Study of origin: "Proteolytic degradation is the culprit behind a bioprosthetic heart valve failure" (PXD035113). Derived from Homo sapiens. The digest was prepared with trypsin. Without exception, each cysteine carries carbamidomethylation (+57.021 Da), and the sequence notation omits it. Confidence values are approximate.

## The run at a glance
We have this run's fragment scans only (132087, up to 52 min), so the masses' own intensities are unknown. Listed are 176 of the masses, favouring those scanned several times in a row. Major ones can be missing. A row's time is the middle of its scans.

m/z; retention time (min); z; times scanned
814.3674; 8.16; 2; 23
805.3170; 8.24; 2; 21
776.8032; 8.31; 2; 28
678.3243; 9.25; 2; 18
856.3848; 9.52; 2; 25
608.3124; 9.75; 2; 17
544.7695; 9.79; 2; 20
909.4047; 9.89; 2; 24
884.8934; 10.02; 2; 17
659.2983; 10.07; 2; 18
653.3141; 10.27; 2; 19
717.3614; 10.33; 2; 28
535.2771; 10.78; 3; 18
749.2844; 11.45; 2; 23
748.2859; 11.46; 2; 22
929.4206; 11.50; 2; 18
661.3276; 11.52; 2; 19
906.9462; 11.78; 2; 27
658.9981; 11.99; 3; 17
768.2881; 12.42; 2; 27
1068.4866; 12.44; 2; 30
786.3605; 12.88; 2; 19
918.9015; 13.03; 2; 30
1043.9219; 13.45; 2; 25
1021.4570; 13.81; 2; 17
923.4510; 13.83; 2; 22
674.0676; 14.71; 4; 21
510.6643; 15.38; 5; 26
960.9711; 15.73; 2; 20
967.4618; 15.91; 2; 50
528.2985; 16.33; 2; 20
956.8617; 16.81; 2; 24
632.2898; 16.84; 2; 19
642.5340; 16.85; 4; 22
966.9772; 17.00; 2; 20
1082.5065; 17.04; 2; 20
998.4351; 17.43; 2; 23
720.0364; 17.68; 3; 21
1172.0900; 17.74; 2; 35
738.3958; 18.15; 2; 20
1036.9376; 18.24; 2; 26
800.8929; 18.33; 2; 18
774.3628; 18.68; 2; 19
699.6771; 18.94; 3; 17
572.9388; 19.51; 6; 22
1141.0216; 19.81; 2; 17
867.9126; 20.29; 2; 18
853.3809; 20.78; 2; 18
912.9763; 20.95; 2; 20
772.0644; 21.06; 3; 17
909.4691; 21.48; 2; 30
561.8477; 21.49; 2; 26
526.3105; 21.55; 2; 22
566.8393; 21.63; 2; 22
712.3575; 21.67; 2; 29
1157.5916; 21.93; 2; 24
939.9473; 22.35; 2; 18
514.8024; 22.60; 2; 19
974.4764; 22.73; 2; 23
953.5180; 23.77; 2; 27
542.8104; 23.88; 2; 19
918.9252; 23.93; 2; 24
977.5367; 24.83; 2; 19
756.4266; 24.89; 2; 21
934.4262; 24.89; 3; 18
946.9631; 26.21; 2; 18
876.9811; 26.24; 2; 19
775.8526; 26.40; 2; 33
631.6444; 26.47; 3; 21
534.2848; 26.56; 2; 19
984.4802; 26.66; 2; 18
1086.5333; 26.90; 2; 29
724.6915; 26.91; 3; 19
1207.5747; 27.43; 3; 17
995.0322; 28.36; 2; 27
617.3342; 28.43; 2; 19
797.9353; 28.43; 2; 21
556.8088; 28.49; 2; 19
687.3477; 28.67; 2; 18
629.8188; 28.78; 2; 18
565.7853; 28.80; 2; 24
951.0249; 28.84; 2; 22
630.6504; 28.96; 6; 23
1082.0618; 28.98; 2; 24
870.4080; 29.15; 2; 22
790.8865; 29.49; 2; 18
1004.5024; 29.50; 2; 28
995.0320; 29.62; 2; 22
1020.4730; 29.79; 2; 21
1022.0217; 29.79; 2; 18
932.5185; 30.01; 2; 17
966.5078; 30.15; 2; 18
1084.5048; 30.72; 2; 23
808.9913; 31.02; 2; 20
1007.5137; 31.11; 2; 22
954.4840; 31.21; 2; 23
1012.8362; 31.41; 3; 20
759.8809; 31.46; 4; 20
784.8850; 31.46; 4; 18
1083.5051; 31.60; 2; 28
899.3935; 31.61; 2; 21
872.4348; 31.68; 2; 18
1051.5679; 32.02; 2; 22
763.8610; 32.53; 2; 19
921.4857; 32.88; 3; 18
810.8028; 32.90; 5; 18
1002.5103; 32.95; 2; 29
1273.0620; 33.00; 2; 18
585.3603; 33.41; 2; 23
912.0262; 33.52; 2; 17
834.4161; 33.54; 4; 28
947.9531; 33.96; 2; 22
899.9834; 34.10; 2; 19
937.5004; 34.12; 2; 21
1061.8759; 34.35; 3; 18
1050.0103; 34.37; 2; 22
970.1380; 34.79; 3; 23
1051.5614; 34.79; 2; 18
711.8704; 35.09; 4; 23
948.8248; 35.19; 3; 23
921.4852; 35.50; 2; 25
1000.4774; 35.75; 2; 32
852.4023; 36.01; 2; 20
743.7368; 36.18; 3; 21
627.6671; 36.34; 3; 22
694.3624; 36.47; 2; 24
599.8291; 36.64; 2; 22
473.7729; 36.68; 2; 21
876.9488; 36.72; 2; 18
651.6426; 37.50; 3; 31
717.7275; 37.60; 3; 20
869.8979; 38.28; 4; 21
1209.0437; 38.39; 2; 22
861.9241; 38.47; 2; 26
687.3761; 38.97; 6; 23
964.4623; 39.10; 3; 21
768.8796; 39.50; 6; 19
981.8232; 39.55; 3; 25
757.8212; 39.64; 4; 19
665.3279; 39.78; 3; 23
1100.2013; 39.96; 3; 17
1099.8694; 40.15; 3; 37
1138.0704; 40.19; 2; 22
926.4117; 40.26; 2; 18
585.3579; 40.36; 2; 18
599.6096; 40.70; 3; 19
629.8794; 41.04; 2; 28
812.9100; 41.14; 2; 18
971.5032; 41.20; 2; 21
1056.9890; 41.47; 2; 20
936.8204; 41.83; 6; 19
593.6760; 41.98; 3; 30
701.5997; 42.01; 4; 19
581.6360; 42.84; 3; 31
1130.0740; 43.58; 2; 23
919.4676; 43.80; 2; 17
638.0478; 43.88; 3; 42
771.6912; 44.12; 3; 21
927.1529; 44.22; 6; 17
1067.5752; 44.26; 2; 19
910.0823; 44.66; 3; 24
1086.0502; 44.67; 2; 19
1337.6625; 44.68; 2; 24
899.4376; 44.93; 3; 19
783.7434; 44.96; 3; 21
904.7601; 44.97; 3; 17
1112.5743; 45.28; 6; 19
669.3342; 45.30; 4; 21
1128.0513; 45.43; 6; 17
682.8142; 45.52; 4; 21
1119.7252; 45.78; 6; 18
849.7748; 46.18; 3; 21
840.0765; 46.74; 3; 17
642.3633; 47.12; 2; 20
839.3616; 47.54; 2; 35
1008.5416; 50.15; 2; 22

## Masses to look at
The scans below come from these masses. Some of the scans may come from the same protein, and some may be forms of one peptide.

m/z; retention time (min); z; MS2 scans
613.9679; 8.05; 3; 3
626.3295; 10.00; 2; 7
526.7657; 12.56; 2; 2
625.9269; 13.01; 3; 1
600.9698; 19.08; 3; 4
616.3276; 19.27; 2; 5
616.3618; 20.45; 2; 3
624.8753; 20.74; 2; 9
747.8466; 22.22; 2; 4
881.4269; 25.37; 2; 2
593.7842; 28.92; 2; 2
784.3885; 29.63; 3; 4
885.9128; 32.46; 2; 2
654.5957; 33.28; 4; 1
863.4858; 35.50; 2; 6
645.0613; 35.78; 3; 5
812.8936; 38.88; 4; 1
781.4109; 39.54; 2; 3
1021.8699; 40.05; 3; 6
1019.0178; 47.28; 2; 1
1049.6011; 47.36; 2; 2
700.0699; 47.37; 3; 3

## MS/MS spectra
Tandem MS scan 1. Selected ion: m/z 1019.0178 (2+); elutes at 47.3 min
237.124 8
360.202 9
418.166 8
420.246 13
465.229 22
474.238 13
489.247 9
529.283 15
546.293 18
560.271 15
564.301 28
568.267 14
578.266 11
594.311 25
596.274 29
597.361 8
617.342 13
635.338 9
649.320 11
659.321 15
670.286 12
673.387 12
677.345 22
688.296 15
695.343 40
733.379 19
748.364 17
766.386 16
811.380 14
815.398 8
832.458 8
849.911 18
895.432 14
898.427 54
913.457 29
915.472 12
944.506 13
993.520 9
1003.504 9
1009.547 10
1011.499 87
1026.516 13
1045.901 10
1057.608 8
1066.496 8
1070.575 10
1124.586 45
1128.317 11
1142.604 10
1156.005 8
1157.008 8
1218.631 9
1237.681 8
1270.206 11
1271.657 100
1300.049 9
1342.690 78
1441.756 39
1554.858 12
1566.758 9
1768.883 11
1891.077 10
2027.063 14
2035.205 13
Leading candidate: MSTYLVAFIISDFESVSK, probability 0.99
Protein: Endoplasmic reticulum aminopeptidase 1 (ERAP1, Q9NZ08)
Labelled peaks: 420.246 -> y4; 578.266 -> b5-18; 596.274 -> b5; 677.345 -> b6-18; 695.343 -> b6; 748.364 -> b7-18; 766.386 -> b7; 811.380 -> y7; 895.432 -> b8-18; 898.427 -> y8; 913.457 -> b8; 944.506 -> y17-18(2+); 1011.499 -> y9; 1026.516 -> b9; 1124.586 -> y10; 1271.657 -> y11; 1342.690 -> y12; 1441.756 -> y13; 1554.858 -> y14

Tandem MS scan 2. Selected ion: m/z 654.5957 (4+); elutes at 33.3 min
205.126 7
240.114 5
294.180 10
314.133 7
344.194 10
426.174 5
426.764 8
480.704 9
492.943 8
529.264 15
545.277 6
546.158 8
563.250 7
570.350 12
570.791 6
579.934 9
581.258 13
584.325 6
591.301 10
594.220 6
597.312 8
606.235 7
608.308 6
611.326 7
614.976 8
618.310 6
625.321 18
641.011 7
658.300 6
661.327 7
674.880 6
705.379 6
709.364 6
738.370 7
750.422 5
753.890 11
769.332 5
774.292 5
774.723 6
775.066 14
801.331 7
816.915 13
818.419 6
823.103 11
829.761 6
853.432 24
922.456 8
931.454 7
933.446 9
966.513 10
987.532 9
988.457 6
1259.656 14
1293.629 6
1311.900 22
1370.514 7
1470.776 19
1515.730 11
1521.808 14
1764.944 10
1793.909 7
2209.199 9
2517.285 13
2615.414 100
Leading candidate: none found

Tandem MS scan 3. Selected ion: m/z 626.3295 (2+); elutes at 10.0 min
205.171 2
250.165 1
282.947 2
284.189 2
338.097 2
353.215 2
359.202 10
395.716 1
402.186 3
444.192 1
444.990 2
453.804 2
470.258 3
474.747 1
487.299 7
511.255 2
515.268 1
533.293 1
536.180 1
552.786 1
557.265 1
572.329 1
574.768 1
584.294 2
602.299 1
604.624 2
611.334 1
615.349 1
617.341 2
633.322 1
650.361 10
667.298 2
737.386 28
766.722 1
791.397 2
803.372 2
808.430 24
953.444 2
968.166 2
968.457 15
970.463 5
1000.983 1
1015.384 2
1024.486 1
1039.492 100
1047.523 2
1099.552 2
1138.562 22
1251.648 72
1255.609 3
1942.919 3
Leading candidate: IVACASYKPSR, probability 0.99
Protein: Complement C5 (C5, P01031)
Labelled peaks: 359.202 -> y3; 395.716 -> y7-18(2+); 487.299 -> y4; 511.255 -> y9-18(2+); 515.268 -> b5; 584.294 -> b6-18; 602.299 -> b6; 650.361 -> y5; 737.386 -> y6; 791.397 -> y7-17; 808.430 -> y7; 968.457 -> y8; 1039.492 -> y9; 1138.562 -> y10; 1251.648 -> parent

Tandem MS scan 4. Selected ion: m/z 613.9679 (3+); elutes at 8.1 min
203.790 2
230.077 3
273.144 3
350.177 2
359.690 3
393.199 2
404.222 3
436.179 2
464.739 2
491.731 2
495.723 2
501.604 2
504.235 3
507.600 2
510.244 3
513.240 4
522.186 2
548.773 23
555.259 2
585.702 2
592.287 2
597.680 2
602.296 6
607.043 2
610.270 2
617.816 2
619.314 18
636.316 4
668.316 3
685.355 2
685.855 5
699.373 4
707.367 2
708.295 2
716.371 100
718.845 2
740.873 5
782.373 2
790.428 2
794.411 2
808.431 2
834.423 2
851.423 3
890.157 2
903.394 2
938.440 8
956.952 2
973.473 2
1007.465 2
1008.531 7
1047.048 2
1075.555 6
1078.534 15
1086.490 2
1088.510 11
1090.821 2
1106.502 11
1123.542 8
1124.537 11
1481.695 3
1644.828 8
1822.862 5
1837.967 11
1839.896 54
Leading candidate: DNLQHKDSSVPNTGTAR, probability 0.99
Protein: Complement C5 (C5, P01031)
Labelled peaks: 230.077 -> b2; 350.177 -> y7-17(2+); 359.690 -> b6-18(2+); 404.222 -> y4; 504.235 -> b9-18(2+); 513.240 -> b9(2+); 602.296 -> y6-17; 619.314 -> y6; 668.316 -> b12(2+); 685.355 -> y13(2+); 716.371 -> y7; 718.845 -> b13(2+); 740.873 -> y14-17(2+); 938.440 -> b8; 1007.465 -> b9-18; 1106.502 -> b10-18; 1124.537 -> b10; 1839.896 -> parent

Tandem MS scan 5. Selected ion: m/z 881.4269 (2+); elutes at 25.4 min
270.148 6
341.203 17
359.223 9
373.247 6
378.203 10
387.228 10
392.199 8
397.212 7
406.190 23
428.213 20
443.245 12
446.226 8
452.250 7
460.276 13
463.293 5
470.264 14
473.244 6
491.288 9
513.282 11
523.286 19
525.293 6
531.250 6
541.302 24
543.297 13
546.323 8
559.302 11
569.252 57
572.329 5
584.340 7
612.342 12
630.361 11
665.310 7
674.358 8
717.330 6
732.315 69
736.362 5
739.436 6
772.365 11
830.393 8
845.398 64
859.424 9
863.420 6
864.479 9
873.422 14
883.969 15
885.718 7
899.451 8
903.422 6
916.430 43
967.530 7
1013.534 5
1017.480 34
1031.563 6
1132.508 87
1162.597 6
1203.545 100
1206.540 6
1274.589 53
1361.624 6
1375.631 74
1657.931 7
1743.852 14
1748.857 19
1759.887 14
Leading candidate: none found

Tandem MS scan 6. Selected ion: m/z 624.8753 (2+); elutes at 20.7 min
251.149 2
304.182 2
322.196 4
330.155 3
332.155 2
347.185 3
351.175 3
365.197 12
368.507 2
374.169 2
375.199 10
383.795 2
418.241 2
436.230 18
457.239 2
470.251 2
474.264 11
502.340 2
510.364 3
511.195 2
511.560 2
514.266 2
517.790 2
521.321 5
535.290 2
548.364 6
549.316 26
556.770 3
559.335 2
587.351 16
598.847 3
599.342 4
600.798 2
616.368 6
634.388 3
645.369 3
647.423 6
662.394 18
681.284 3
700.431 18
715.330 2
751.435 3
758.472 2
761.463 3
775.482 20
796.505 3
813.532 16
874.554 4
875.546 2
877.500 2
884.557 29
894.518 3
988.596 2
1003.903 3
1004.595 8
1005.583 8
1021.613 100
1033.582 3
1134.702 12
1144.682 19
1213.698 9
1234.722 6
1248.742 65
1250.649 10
Leading candidate: NLHALILVNNK, probability 0.99
Protein: Decorin (DCN, P07585)
Labelled peaks: 251.149 -> internal LH; 347.185 -> b3-18; 365.197 -> b3; 375.199 -> y3; 436.230 -> b4; 457.239 -> y4-17; 474.264 -> y4; 521.321 -> a5; 549.316 -> b5; 559.335 -> y10-17(2+); 587.351 -> y5; 616.368 -> parent-17(2+); 645.369 -> b6-17; 662.394 -> b6; 700.431 -> y6; 775.482 -> b7; 796.505 -> y7-17; 813.532 -> y7; 874.554 -> b8; 884.557 -> y8; 988.596 -> b9; 1004.595 -> y9-17; 1021.613 -> y9; 1134.702 -> y10; 1248.742 -> parent

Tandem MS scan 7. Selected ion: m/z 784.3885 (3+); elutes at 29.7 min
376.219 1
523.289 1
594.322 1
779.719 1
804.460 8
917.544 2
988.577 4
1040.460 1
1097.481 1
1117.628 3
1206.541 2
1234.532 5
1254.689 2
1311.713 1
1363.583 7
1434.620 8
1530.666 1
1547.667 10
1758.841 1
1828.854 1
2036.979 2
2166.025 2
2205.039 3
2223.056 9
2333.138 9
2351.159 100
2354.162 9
Leading candidate: KGETFSCMVGHEALPLAFTQK, probability 0.99
Protein: Immunoglobulin alpha-2 heavy chain (P0DOX2) (or a close relative)
Labelled peaks: 376.219 -> y3; 523.289 -> y4; 594.322 -> y5; 804.460 -> y7; 917.544 -> y8; 988.577 -> y9; 1040.460 -> b9; 1097.481 -> b10; 1117.628 -> y10; 1206.541 -> a11; 1234.532 -> b11; 1254.689 -> y11; 1311.713 -> y12; 1363.583 -> b12; 1434.620 -> b13; 1530.666 -> b14-17; 1828.854 -> b17; 2036.979 -> y18; 2166.025 -> y19; 2205.039 -> b20; 2223.056 -> y20; 2351.159 -> parent

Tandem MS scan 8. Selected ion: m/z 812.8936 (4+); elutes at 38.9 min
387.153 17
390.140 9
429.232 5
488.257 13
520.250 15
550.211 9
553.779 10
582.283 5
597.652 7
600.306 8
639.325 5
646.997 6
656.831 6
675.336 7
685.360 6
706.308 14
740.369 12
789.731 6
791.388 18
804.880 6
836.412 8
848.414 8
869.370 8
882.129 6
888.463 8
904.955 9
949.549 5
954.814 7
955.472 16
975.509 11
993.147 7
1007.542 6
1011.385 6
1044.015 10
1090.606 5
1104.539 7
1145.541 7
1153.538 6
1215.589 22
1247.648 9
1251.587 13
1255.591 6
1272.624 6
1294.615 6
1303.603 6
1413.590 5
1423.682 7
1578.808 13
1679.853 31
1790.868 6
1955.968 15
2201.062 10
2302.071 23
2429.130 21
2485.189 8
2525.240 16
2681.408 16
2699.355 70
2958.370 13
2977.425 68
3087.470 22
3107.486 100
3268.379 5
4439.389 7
Leading candidate: AAEDYGVIKTDMFQTVDLFEGKDMAAVQR, probability 0.99
Protein: Transgelin (TAGLN, Q01995)
Labelled peaks: 387.153 -> b4; 429.232 -> internal TVDL; 488.257 -> y9(2+); 550.211 -> b5; 582.283 -> b11(2+); 706.308 -> b7; 740.369 -> y13(2+); 848.414 -> y22(3+); 954.814 -> y25(3+); 975.509 -> y9; 993.147 -> y26(3+); 1104.539 -> y10; 1145.541 -> b11-18; 1215.589 -> y21(2+); 1294.615 -> b12; 1423.682 -> b13-18; 1578.808 -> y14; 1679.853 -> y15; 1790.868 -> y16-17; 2201.062 -> y19; 2302.071 -> y20; 2525.240 -> y22-18; 2699.355 -> y24; 2977.425 -> y26

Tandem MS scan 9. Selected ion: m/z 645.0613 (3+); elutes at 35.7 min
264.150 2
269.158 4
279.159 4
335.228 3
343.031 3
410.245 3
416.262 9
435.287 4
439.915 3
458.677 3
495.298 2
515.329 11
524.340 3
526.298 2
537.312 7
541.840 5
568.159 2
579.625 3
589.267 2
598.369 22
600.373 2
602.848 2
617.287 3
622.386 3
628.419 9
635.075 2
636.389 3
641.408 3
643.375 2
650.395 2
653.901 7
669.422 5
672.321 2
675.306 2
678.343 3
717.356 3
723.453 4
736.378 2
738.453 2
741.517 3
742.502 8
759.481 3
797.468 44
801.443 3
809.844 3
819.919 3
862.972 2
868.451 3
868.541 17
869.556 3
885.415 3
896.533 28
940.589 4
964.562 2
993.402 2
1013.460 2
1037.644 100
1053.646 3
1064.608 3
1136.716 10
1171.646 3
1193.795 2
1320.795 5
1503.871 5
Leading candidate: RLTVGAAQVPAQLLVGALR, probability 0.90
Protein: Monocyte differentiation antigen CD14 (CD14, P08571)
Labelled peaks: 416.262 -> y4; 435.287 -> y8(2+); 515.329 -> y5; 598.369 -> b6; 628.419 -> y6; 797.468 -> b8; 868.541 -> a9; 869.556 -> y8; 896.533 -> b9; 940.589 -> y9; 1037.644 -> y10; 1064.608 -> b11; 1136.716 -> y11

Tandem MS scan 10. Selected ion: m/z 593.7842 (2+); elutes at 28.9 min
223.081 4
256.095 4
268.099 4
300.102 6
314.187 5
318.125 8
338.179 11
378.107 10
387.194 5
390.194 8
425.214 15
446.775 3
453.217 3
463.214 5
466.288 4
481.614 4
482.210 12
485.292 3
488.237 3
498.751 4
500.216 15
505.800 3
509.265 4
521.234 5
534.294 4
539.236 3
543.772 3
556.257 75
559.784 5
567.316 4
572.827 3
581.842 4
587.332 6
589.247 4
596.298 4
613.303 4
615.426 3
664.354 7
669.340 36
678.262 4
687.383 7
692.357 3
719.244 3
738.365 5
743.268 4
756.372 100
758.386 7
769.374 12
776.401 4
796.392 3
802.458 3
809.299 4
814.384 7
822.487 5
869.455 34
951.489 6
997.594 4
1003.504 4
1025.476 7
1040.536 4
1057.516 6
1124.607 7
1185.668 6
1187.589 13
Leading candidate: EGMLSIMSYR, probability 0.99
Protein: Complement C5 (C5, P01031)
Labelled peaks: 300.102 -> b3-18; 338.179 -> y2; 425.214 -> y3; 500.216 -> b5-18; 556.257 -> y4; 613.303 -> b6-18; 669.340 -> y5; 738.365 -> y6-18; 756.372 -> y6; 869.455 -> y7; 1057.516 -> y9

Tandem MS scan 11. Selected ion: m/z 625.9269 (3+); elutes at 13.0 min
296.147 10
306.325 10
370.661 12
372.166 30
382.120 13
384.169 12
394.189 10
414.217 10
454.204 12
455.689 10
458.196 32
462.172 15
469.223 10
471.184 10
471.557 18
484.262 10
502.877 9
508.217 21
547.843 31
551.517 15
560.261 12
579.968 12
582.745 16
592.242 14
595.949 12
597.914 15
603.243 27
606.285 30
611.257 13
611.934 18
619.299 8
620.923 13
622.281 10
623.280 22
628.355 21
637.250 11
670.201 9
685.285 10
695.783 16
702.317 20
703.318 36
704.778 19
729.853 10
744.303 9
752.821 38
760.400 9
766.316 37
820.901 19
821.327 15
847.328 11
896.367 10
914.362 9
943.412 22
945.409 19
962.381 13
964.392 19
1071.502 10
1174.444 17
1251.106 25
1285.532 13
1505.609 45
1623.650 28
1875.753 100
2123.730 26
Leading candidate: AYHPHCFTCVMCHR, probability 0.99
Protein: Lipoma-preferred partner (LPP, Q93052)
Labelled peaks: 372.166 -> b3; 469.223 -> b4; 603.243 -> y4; 606.285 -> b5; 685.285 -> y5-17; 702.317 -> y5; 744.303 -> y11-17(2+); 752.821 -> y11(2+); 766.316 -> b6; 821.327 -> y12(2+); 1174.444 -> b9; 1623.650 -> y12-18; 1875.753 -> parent

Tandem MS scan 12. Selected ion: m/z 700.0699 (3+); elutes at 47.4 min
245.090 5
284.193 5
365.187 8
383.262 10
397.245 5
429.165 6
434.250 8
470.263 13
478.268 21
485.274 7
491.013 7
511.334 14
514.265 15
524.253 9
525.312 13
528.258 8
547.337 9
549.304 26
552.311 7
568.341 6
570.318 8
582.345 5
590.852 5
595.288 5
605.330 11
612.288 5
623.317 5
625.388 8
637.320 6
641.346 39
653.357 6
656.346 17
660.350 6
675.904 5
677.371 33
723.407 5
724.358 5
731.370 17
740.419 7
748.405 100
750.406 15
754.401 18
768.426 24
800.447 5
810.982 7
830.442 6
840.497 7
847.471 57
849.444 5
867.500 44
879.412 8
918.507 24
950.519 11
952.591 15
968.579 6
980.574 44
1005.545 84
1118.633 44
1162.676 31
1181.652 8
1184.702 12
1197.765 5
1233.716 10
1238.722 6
Leading candidate: LVIGGAGGELIISAVAQAIMSK, probability 0.99
Protein: Glutathione hydrolase 5 proenzyme (GGT5, P36269)
Labelled peaks: 365.187 -> y3; 383.262 -> b4; 478.268 -> y4; 511.334 -> b6; 549.304 -> y5; 568.341 -> b7; 660.350 -> y6-17; 677.371 -> y6; 731.370 -> y7-17; 748.405 -> y7; 754.401 -> b9; 830.442 -> y8-17; 847.471 -> y8; 867.500 -> b10; 918.507 -> y9; 980.574 -> b11; 1005.545 -> y10; 1118.633 -> y11; 1162.676 -> b13-18; 1233.716 -> b14-18

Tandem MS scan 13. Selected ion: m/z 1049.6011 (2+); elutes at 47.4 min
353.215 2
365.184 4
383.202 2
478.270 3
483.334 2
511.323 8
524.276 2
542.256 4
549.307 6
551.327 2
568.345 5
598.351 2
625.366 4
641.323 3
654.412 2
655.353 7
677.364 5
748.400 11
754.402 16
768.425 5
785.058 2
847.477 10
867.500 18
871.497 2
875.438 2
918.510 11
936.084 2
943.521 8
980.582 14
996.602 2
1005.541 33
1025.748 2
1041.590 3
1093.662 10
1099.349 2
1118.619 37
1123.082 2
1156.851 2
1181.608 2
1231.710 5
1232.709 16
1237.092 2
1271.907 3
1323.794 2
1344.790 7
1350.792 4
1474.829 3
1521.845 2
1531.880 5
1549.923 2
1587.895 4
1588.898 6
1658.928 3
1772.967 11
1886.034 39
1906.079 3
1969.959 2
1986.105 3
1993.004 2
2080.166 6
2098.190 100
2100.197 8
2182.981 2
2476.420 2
The same neutral mass as scan 12, in a different charge state and at about the same time. Recurring here: scan 12's y4, y5, y6, y7, y8, y9, y10 and y11.
Leading candidate: LVIGGAGGELIISAVAQAIMSK, probability 0.99
Protein: Glutathione hydrolase 5 proenzyme (GGT5, P36269)
Labelled peaks: 365.184 -> y3; 478.270 -> y4; 511.323 -> b6; 549.307 -> y5; 568.345 -> b7; 625.366 -> b8; 677.364 -> y6; 748.400 -> y7; 754.402 -> b9; 847.477 -> y8; 867.500 -> b10; 918.510 -> y9; 943.521 -> y20(2+); 980.582 -> b11; 1005.541 -> y10; 1093.662 -> b12; 1118.619 -> y11; 1231.710 -> y12; 1344.790 -> y13; 1350.792 -> b15; 1531.880 -> b17-18; 1549.923 -> b17; 1587.895 -> y16; 1588.898 -> y16+i; 1658.928 -> y17; 1772.967 -> y19; 1886.034 -> y20; 2098.190 -> parent

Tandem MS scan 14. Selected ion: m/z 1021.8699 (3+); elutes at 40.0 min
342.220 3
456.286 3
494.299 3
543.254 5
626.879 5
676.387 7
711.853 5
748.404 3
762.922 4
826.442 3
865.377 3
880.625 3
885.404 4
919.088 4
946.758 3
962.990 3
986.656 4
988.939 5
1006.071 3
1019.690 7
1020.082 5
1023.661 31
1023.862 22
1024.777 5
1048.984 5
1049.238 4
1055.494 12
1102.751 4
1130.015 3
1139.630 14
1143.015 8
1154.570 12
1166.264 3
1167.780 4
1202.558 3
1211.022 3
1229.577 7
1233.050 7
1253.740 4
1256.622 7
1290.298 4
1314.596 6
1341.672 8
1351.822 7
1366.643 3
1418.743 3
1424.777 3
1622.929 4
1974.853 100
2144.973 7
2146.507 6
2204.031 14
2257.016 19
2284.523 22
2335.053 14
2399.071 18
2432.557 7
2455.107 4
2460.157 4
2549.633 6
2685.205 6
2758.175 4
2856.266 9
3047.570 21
Leading candidate: NIILEEGKEILVGDVGQTVDDPYATFVK via the M+1 peak, probability 0.55
Protein: Cofilin-1 (CFL1, P23528), if the peptide is right
Labelled peaks: 494.299 -> y4; 676.387 -> b12(2+); 711.853 -> y13-18(2+); 1055.494 -> y9; 1139.630 -> b10; 1154.570 -> y10; 1366.643 -> y12-17; 1622.929 -> b15

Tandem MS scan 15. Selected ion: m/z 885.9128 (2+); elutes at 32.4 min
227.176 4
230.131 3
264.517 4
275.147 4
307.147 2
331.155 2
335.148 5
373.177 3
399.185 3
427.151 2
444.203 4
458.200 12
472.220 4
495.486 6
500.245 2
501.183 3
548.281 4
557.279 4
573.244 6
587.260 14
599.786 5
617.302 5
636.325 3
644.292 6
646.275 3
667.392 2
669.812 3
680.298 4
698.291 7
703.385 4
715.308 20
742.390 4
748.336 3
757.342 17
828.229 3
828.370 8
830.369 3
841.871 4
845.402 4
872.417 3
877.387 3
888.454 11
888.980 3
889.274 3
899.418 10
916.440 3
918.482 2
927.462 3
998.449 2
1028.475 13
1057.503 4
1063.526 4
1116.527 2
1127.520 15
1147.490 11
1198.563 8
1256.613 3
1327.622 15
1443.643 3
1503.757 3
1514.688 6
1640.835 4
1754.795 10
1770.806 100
Leading candidate: WAWEAVEALENHCR, probability 0.90
Protein: Mannosyl-oligosaccharide 1,2-alpha-mannosidase IA (MAN1A1, P33908)
Labelled peaks: 230.131 -> a2; 335.148 -> y2; 444.203 -> b3; 458.200 -> internal AWEA; 573.244 -> b4; 599.786 -> y10(2+); 644.292 -> b5; 715.308 -> y5; 748.336 -> y12-18(2+); 757.342 -> y12(2+); 828.370 -> y6; 877.387 -> parent-17(2+); 899.418 -> y7; 1028.475 -> y8; 1127.520 -> y9; 1198.563 -> y10; 1327.622 -> y11; 1770.806 -> parent

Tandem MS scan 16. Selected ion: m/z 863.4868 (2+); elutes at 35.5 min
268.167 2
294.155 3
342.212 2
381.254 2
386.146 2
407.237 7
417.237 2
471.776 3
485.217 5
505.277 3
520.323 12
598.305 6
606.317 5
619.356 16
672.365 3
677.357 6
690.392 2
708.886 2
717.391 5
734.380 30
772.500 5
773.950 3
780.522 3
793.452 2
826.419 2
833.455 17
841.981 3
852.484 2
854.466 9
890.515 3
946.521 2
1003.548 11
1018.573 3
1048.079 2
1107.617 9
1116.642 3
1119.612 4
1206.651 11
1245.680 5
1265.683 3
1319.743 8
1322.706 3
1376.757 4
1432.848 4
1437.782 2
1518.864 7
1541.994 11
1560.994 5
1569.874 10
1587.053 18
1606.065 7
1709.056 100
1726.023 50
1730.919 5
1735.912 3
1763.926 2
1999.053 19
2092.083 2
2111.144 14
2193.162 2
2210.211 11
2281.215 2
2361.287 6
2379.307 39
Leading candidate: RPSKPHMFPKILM[Oxidation]K, probability 0.90
Protein: Retinoic acid receptor beta (RARB, P10826)
Labelled peaks: 294.155 -> y2; 407.237 -> y3; 520.323 -> y4; 854.466 -> parent-18(2+); 1206.651 -> b10; 1319.743 -> b11; 1432.848 -> b12; 1569.874 -> y13

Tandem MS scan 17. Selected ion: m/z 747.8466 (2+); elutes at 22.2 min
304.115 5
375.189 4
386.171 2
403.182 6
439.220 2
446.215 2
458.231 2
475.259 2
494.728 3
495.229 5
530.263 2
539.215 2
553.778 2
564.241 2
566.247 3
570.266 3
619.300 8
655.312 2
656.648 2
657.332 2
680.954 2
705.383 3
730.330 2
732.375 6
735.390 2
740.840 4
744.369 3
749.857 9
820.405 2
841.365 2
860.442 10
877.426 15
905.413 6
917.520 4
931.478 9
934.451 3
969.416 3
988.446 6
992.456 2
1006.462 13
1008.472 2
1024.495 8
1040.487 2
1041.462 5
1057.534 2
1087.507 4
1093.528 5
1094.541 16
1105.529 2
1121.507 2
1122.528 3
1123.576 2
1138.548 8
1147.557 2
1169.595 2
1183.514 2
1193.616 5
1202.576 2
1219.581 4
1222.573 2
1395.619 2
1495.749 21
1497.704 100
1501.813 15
Leading candidate: unknown

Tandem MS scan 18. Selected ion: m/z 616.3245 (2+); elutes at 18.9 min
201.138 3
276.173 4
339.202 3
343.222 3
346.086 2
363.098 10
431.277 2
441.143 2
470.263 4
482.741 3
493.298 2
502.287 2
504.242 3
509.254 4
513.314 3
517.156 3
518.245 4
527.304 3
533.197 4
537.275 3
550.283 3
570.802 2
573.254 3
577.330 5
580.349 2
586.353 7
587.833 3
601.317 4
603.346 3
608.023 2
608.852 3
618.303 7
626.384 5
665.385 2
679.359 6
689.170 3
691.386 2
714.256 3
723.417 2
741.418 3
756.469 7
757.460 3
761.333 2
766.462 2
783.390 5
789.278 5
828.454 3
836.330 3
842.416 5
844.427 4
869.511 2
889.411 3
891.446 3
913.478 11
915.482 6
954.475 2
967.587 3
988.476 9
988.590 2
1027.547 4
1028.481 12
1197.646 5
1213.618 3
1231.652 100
Leading candidate: CSDLGLDKVPK, probability 0.55
Protein: Decorin (DCN, P07585), if the peptide is right
Labelled peaks: 363.098 -> b3; 527.304 -> y10-18(2+); 533.197 -> b5; 586.353 -> y5; 756.469 -> y7; 889.411 -> b8; 988.476 -> b9

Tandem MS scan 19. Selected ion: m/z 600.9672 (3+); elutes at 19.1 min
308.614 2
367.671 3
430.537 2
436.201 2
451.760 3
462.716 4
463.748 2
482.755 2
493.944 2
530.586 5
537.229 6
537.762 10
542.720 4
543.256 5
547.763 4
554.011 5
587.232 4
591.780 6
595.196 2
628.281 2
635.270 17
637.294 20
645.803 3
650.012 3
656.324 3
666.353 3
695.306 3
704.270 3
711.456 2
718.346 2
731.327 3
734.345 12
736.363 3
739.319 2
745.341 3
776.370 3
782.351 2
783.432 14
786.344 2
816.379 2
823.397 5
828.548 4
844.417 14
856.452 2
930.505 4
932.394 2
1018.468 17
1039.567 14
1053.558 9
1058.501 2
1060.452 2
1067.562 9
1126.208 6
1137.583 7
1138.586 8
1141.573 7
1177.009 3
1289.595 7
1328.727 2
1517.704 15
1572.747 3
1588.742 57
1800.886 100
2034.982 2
Leading candidate: IVALDRDFHVHCYR, probability 0.90
Protein: Lipoma-preferred partner (LPP, Q93052)
Labelled peaks: 367.671 -> y5(2+); 436.201 -> y6(2+); 635.270 -> y4; 734.345 -> y5; 783.432 -> b7; 844.417 -> y13(2+); 930.505 -> b8; 1018.468 -> y7; 1039.567 -> a9; 1067.562 -> b9; 1289.595 -> y9; 1517.704 -> y11; 1588.742 -> y12; 1800.886 -> parent

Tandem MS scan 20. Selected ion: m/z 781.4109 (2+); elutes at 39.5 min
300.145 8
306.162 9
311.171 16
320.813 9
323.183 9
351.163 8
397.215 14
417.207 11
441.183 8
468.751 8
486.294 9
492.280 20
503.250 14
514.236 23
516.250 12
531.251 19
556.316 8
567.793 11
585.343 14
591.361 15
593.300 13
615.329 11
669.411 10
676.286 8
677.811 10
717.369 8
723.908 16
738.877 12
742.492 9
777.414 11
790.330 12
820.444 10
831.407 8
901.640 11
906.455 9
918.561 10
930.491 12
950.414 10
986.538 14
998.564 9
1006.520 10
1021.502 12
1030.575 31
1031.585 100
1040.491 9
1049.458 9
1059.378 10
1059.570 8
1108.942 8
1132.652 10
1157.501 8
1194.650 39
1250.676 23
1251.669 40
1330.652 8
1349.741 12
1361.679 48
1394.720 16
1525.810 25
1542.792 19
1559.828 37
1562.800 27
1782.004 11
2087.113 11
Leading candidate: NPVGYPLAWQ[Deamidated]FLR, probability 0.30
Protein: Endoplasmic reticulum aminopeptidase 1 (ERAP1, Q9NZ08), if the peptide is right
Labelled peaks: 311.171 -> b3; 351.163 -> b4-17; 514.236 -> b5-17; 531.251 -> b5; 1031.585 -> y8; 1194.650 -> y9; 1251.669 -> y10

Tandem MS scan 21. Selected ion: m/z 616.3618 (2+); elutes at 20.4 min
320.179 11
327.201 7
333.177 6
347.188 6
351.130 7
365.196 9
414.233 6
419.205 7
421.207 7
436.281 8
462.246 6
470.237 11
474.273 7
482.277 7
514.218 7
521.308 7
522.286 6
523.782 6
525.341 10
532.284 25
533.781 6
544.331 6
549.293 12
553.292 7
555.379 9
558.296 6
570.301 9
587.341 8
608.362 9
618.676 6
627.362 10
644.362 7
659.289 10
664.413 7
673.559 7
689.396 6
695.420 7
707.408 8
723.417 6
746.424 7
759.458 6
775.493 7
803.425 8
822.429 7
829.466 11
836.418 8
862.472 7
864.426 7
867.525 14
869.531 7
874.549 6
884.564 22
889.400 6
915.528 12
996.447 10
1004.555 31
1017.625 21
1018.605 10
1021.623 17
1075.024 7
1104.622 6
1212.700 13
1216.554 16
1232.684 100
Relative to scan 6, this peptide measures about 17.03 Da lighter. Shared peaks include that scan's y4, y5, y8 and y9. Moved by the same mass: that scan's b4 to 419.205, b5 to 532.284.
Leading candidate: N[Ammonia-loss]LHALILVNNK, probability 0.60; alternatively NLHALILVNN[Ammonia-loss]K, probability 0.05; alternatively NLHALILVN[Ammonia-loss]NK, probability 0.05
Too few site-determining ions to place the modification firmly.
Protein: Decorin (DCN, P07585), if the peptide is right
Labelled peaks (best match): 320.179 -> a3; 419.205 -> b4; 474.273 -> y4; 532.284 -> b5; 587.341 -> y5; 627.362 -> b6-18; 867.525 -> y8-17; 884.564 -> y8; 1021.623 -> y9

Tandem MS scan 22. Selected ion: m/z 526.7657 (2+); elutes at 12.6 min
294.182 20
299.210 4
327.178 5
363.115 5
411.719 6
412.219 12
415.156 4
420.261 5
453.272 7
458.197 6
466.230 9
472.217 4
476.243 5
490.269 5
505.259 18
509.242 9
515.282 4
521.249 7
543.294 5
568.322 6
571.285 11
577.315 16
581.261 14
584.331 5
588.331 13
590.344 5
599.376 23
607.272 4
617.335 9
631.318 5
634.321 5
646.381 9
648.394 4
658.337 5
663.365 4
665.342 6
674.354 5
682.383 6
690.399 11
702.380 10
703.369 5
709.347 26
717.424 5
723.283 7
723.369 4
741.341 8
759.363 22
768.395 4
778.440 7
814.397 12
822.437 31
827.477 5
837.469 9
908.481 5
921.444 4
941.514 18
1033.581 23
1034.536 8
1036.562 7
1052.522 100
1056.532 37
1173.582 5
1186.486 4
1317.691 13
Leading candidate: TEIKDGDFK, probability 0.99
Protein: Decorin (DCN, P07585)
Labelled peaks: 294.182 -> y2; 411.719 -> y7(2+); 466.230 -> y4; 476.243 -> y8(2+); 581.261 -> y5; 709.347 -> y6; 741.341 -> b7-18; 759.363 -> b7; 822.437 -> y7; 1052.522 -> parent

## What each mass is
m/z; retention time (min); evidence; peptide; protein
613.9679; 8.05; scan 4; DNLQHKDSSVPNTGTAR; C5
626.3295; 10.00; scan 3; IVACASYKPSR; C5
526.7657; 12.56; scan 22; TEIKDGDFK; DCN
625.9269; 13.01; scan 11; AYHPHCFTCVMCHR; LPP
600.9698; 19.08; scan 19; IVALDRDFHVHCYR; LPP
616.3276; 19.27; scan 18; CSDLGLDKVPK (uncertain); DCN, if the peptide is right
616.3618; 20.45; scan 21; N[Ammonia-loss]LHALILVNNK (uncertain); DCN, if the peptide is right
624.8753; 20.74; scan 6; NLHALILVNNK; DCN
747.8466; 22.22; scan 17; no label; -
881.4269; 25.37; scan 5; no label; -
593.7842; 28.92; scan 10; EGMLSIMSYR; C5
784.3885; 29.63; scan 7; KGETFSCMVGHEALPLAFTQK; Immunoglobulin alpha-2 heavy chain (P0DOX2) (or a close relative)
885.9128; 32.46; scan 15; WAWEAVEALENHCR; MAN1A1
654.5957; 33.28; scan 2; no label; -
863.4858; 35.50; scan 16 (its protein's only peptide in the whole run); RPSKPHMFPKILM[Oxidation]K; RARB (rests on one peptide)
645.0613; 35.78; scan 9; RLTVGAAQVPAQLLVGALR; CD14
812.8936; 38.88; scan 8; AAEDYGVIKTDMFQTVDLFEGKDMAAVQR; TAGLN
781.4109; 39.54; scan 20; NPVGYPLAWQ[Deamidated]FLR (only a guess); ERAP1, if the peptide is right
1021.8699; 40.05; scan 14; NIILEEGKEILVGDVGQTVDDPYATFVK via the M+1 peak (uncertain); CFL1, if the peptide is right
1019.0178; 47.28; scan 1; MSTYLVAFIISDFESVSK; ERAP1
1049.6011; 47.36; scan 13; LVIGGAGGELIISAVAQAIMSK; GGT5
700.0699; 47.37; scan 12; LVIGGAGGELIISAVAQAIMSK; GGT5

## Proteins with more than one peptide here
- Scans 3, 4 and 10: 3 peptides of Complement C5 (C5, P01031). These scans cover residues 1051-1060, 1230-1246 and 1402-1412 of its 1676 residues.
- Scans 6 and 22: 2 peptides of Decorin (DCN, P07585). These scans cover residues 94-102 and 106-116 of its 359 residues. Scans 18 and 21 may belong here too.
- Scans 11 and 19: 2 peptides of Lipoma-preferred partner (LPP, Q93052). These scans cover residues 494-507 and 555-568 of its 612 residues.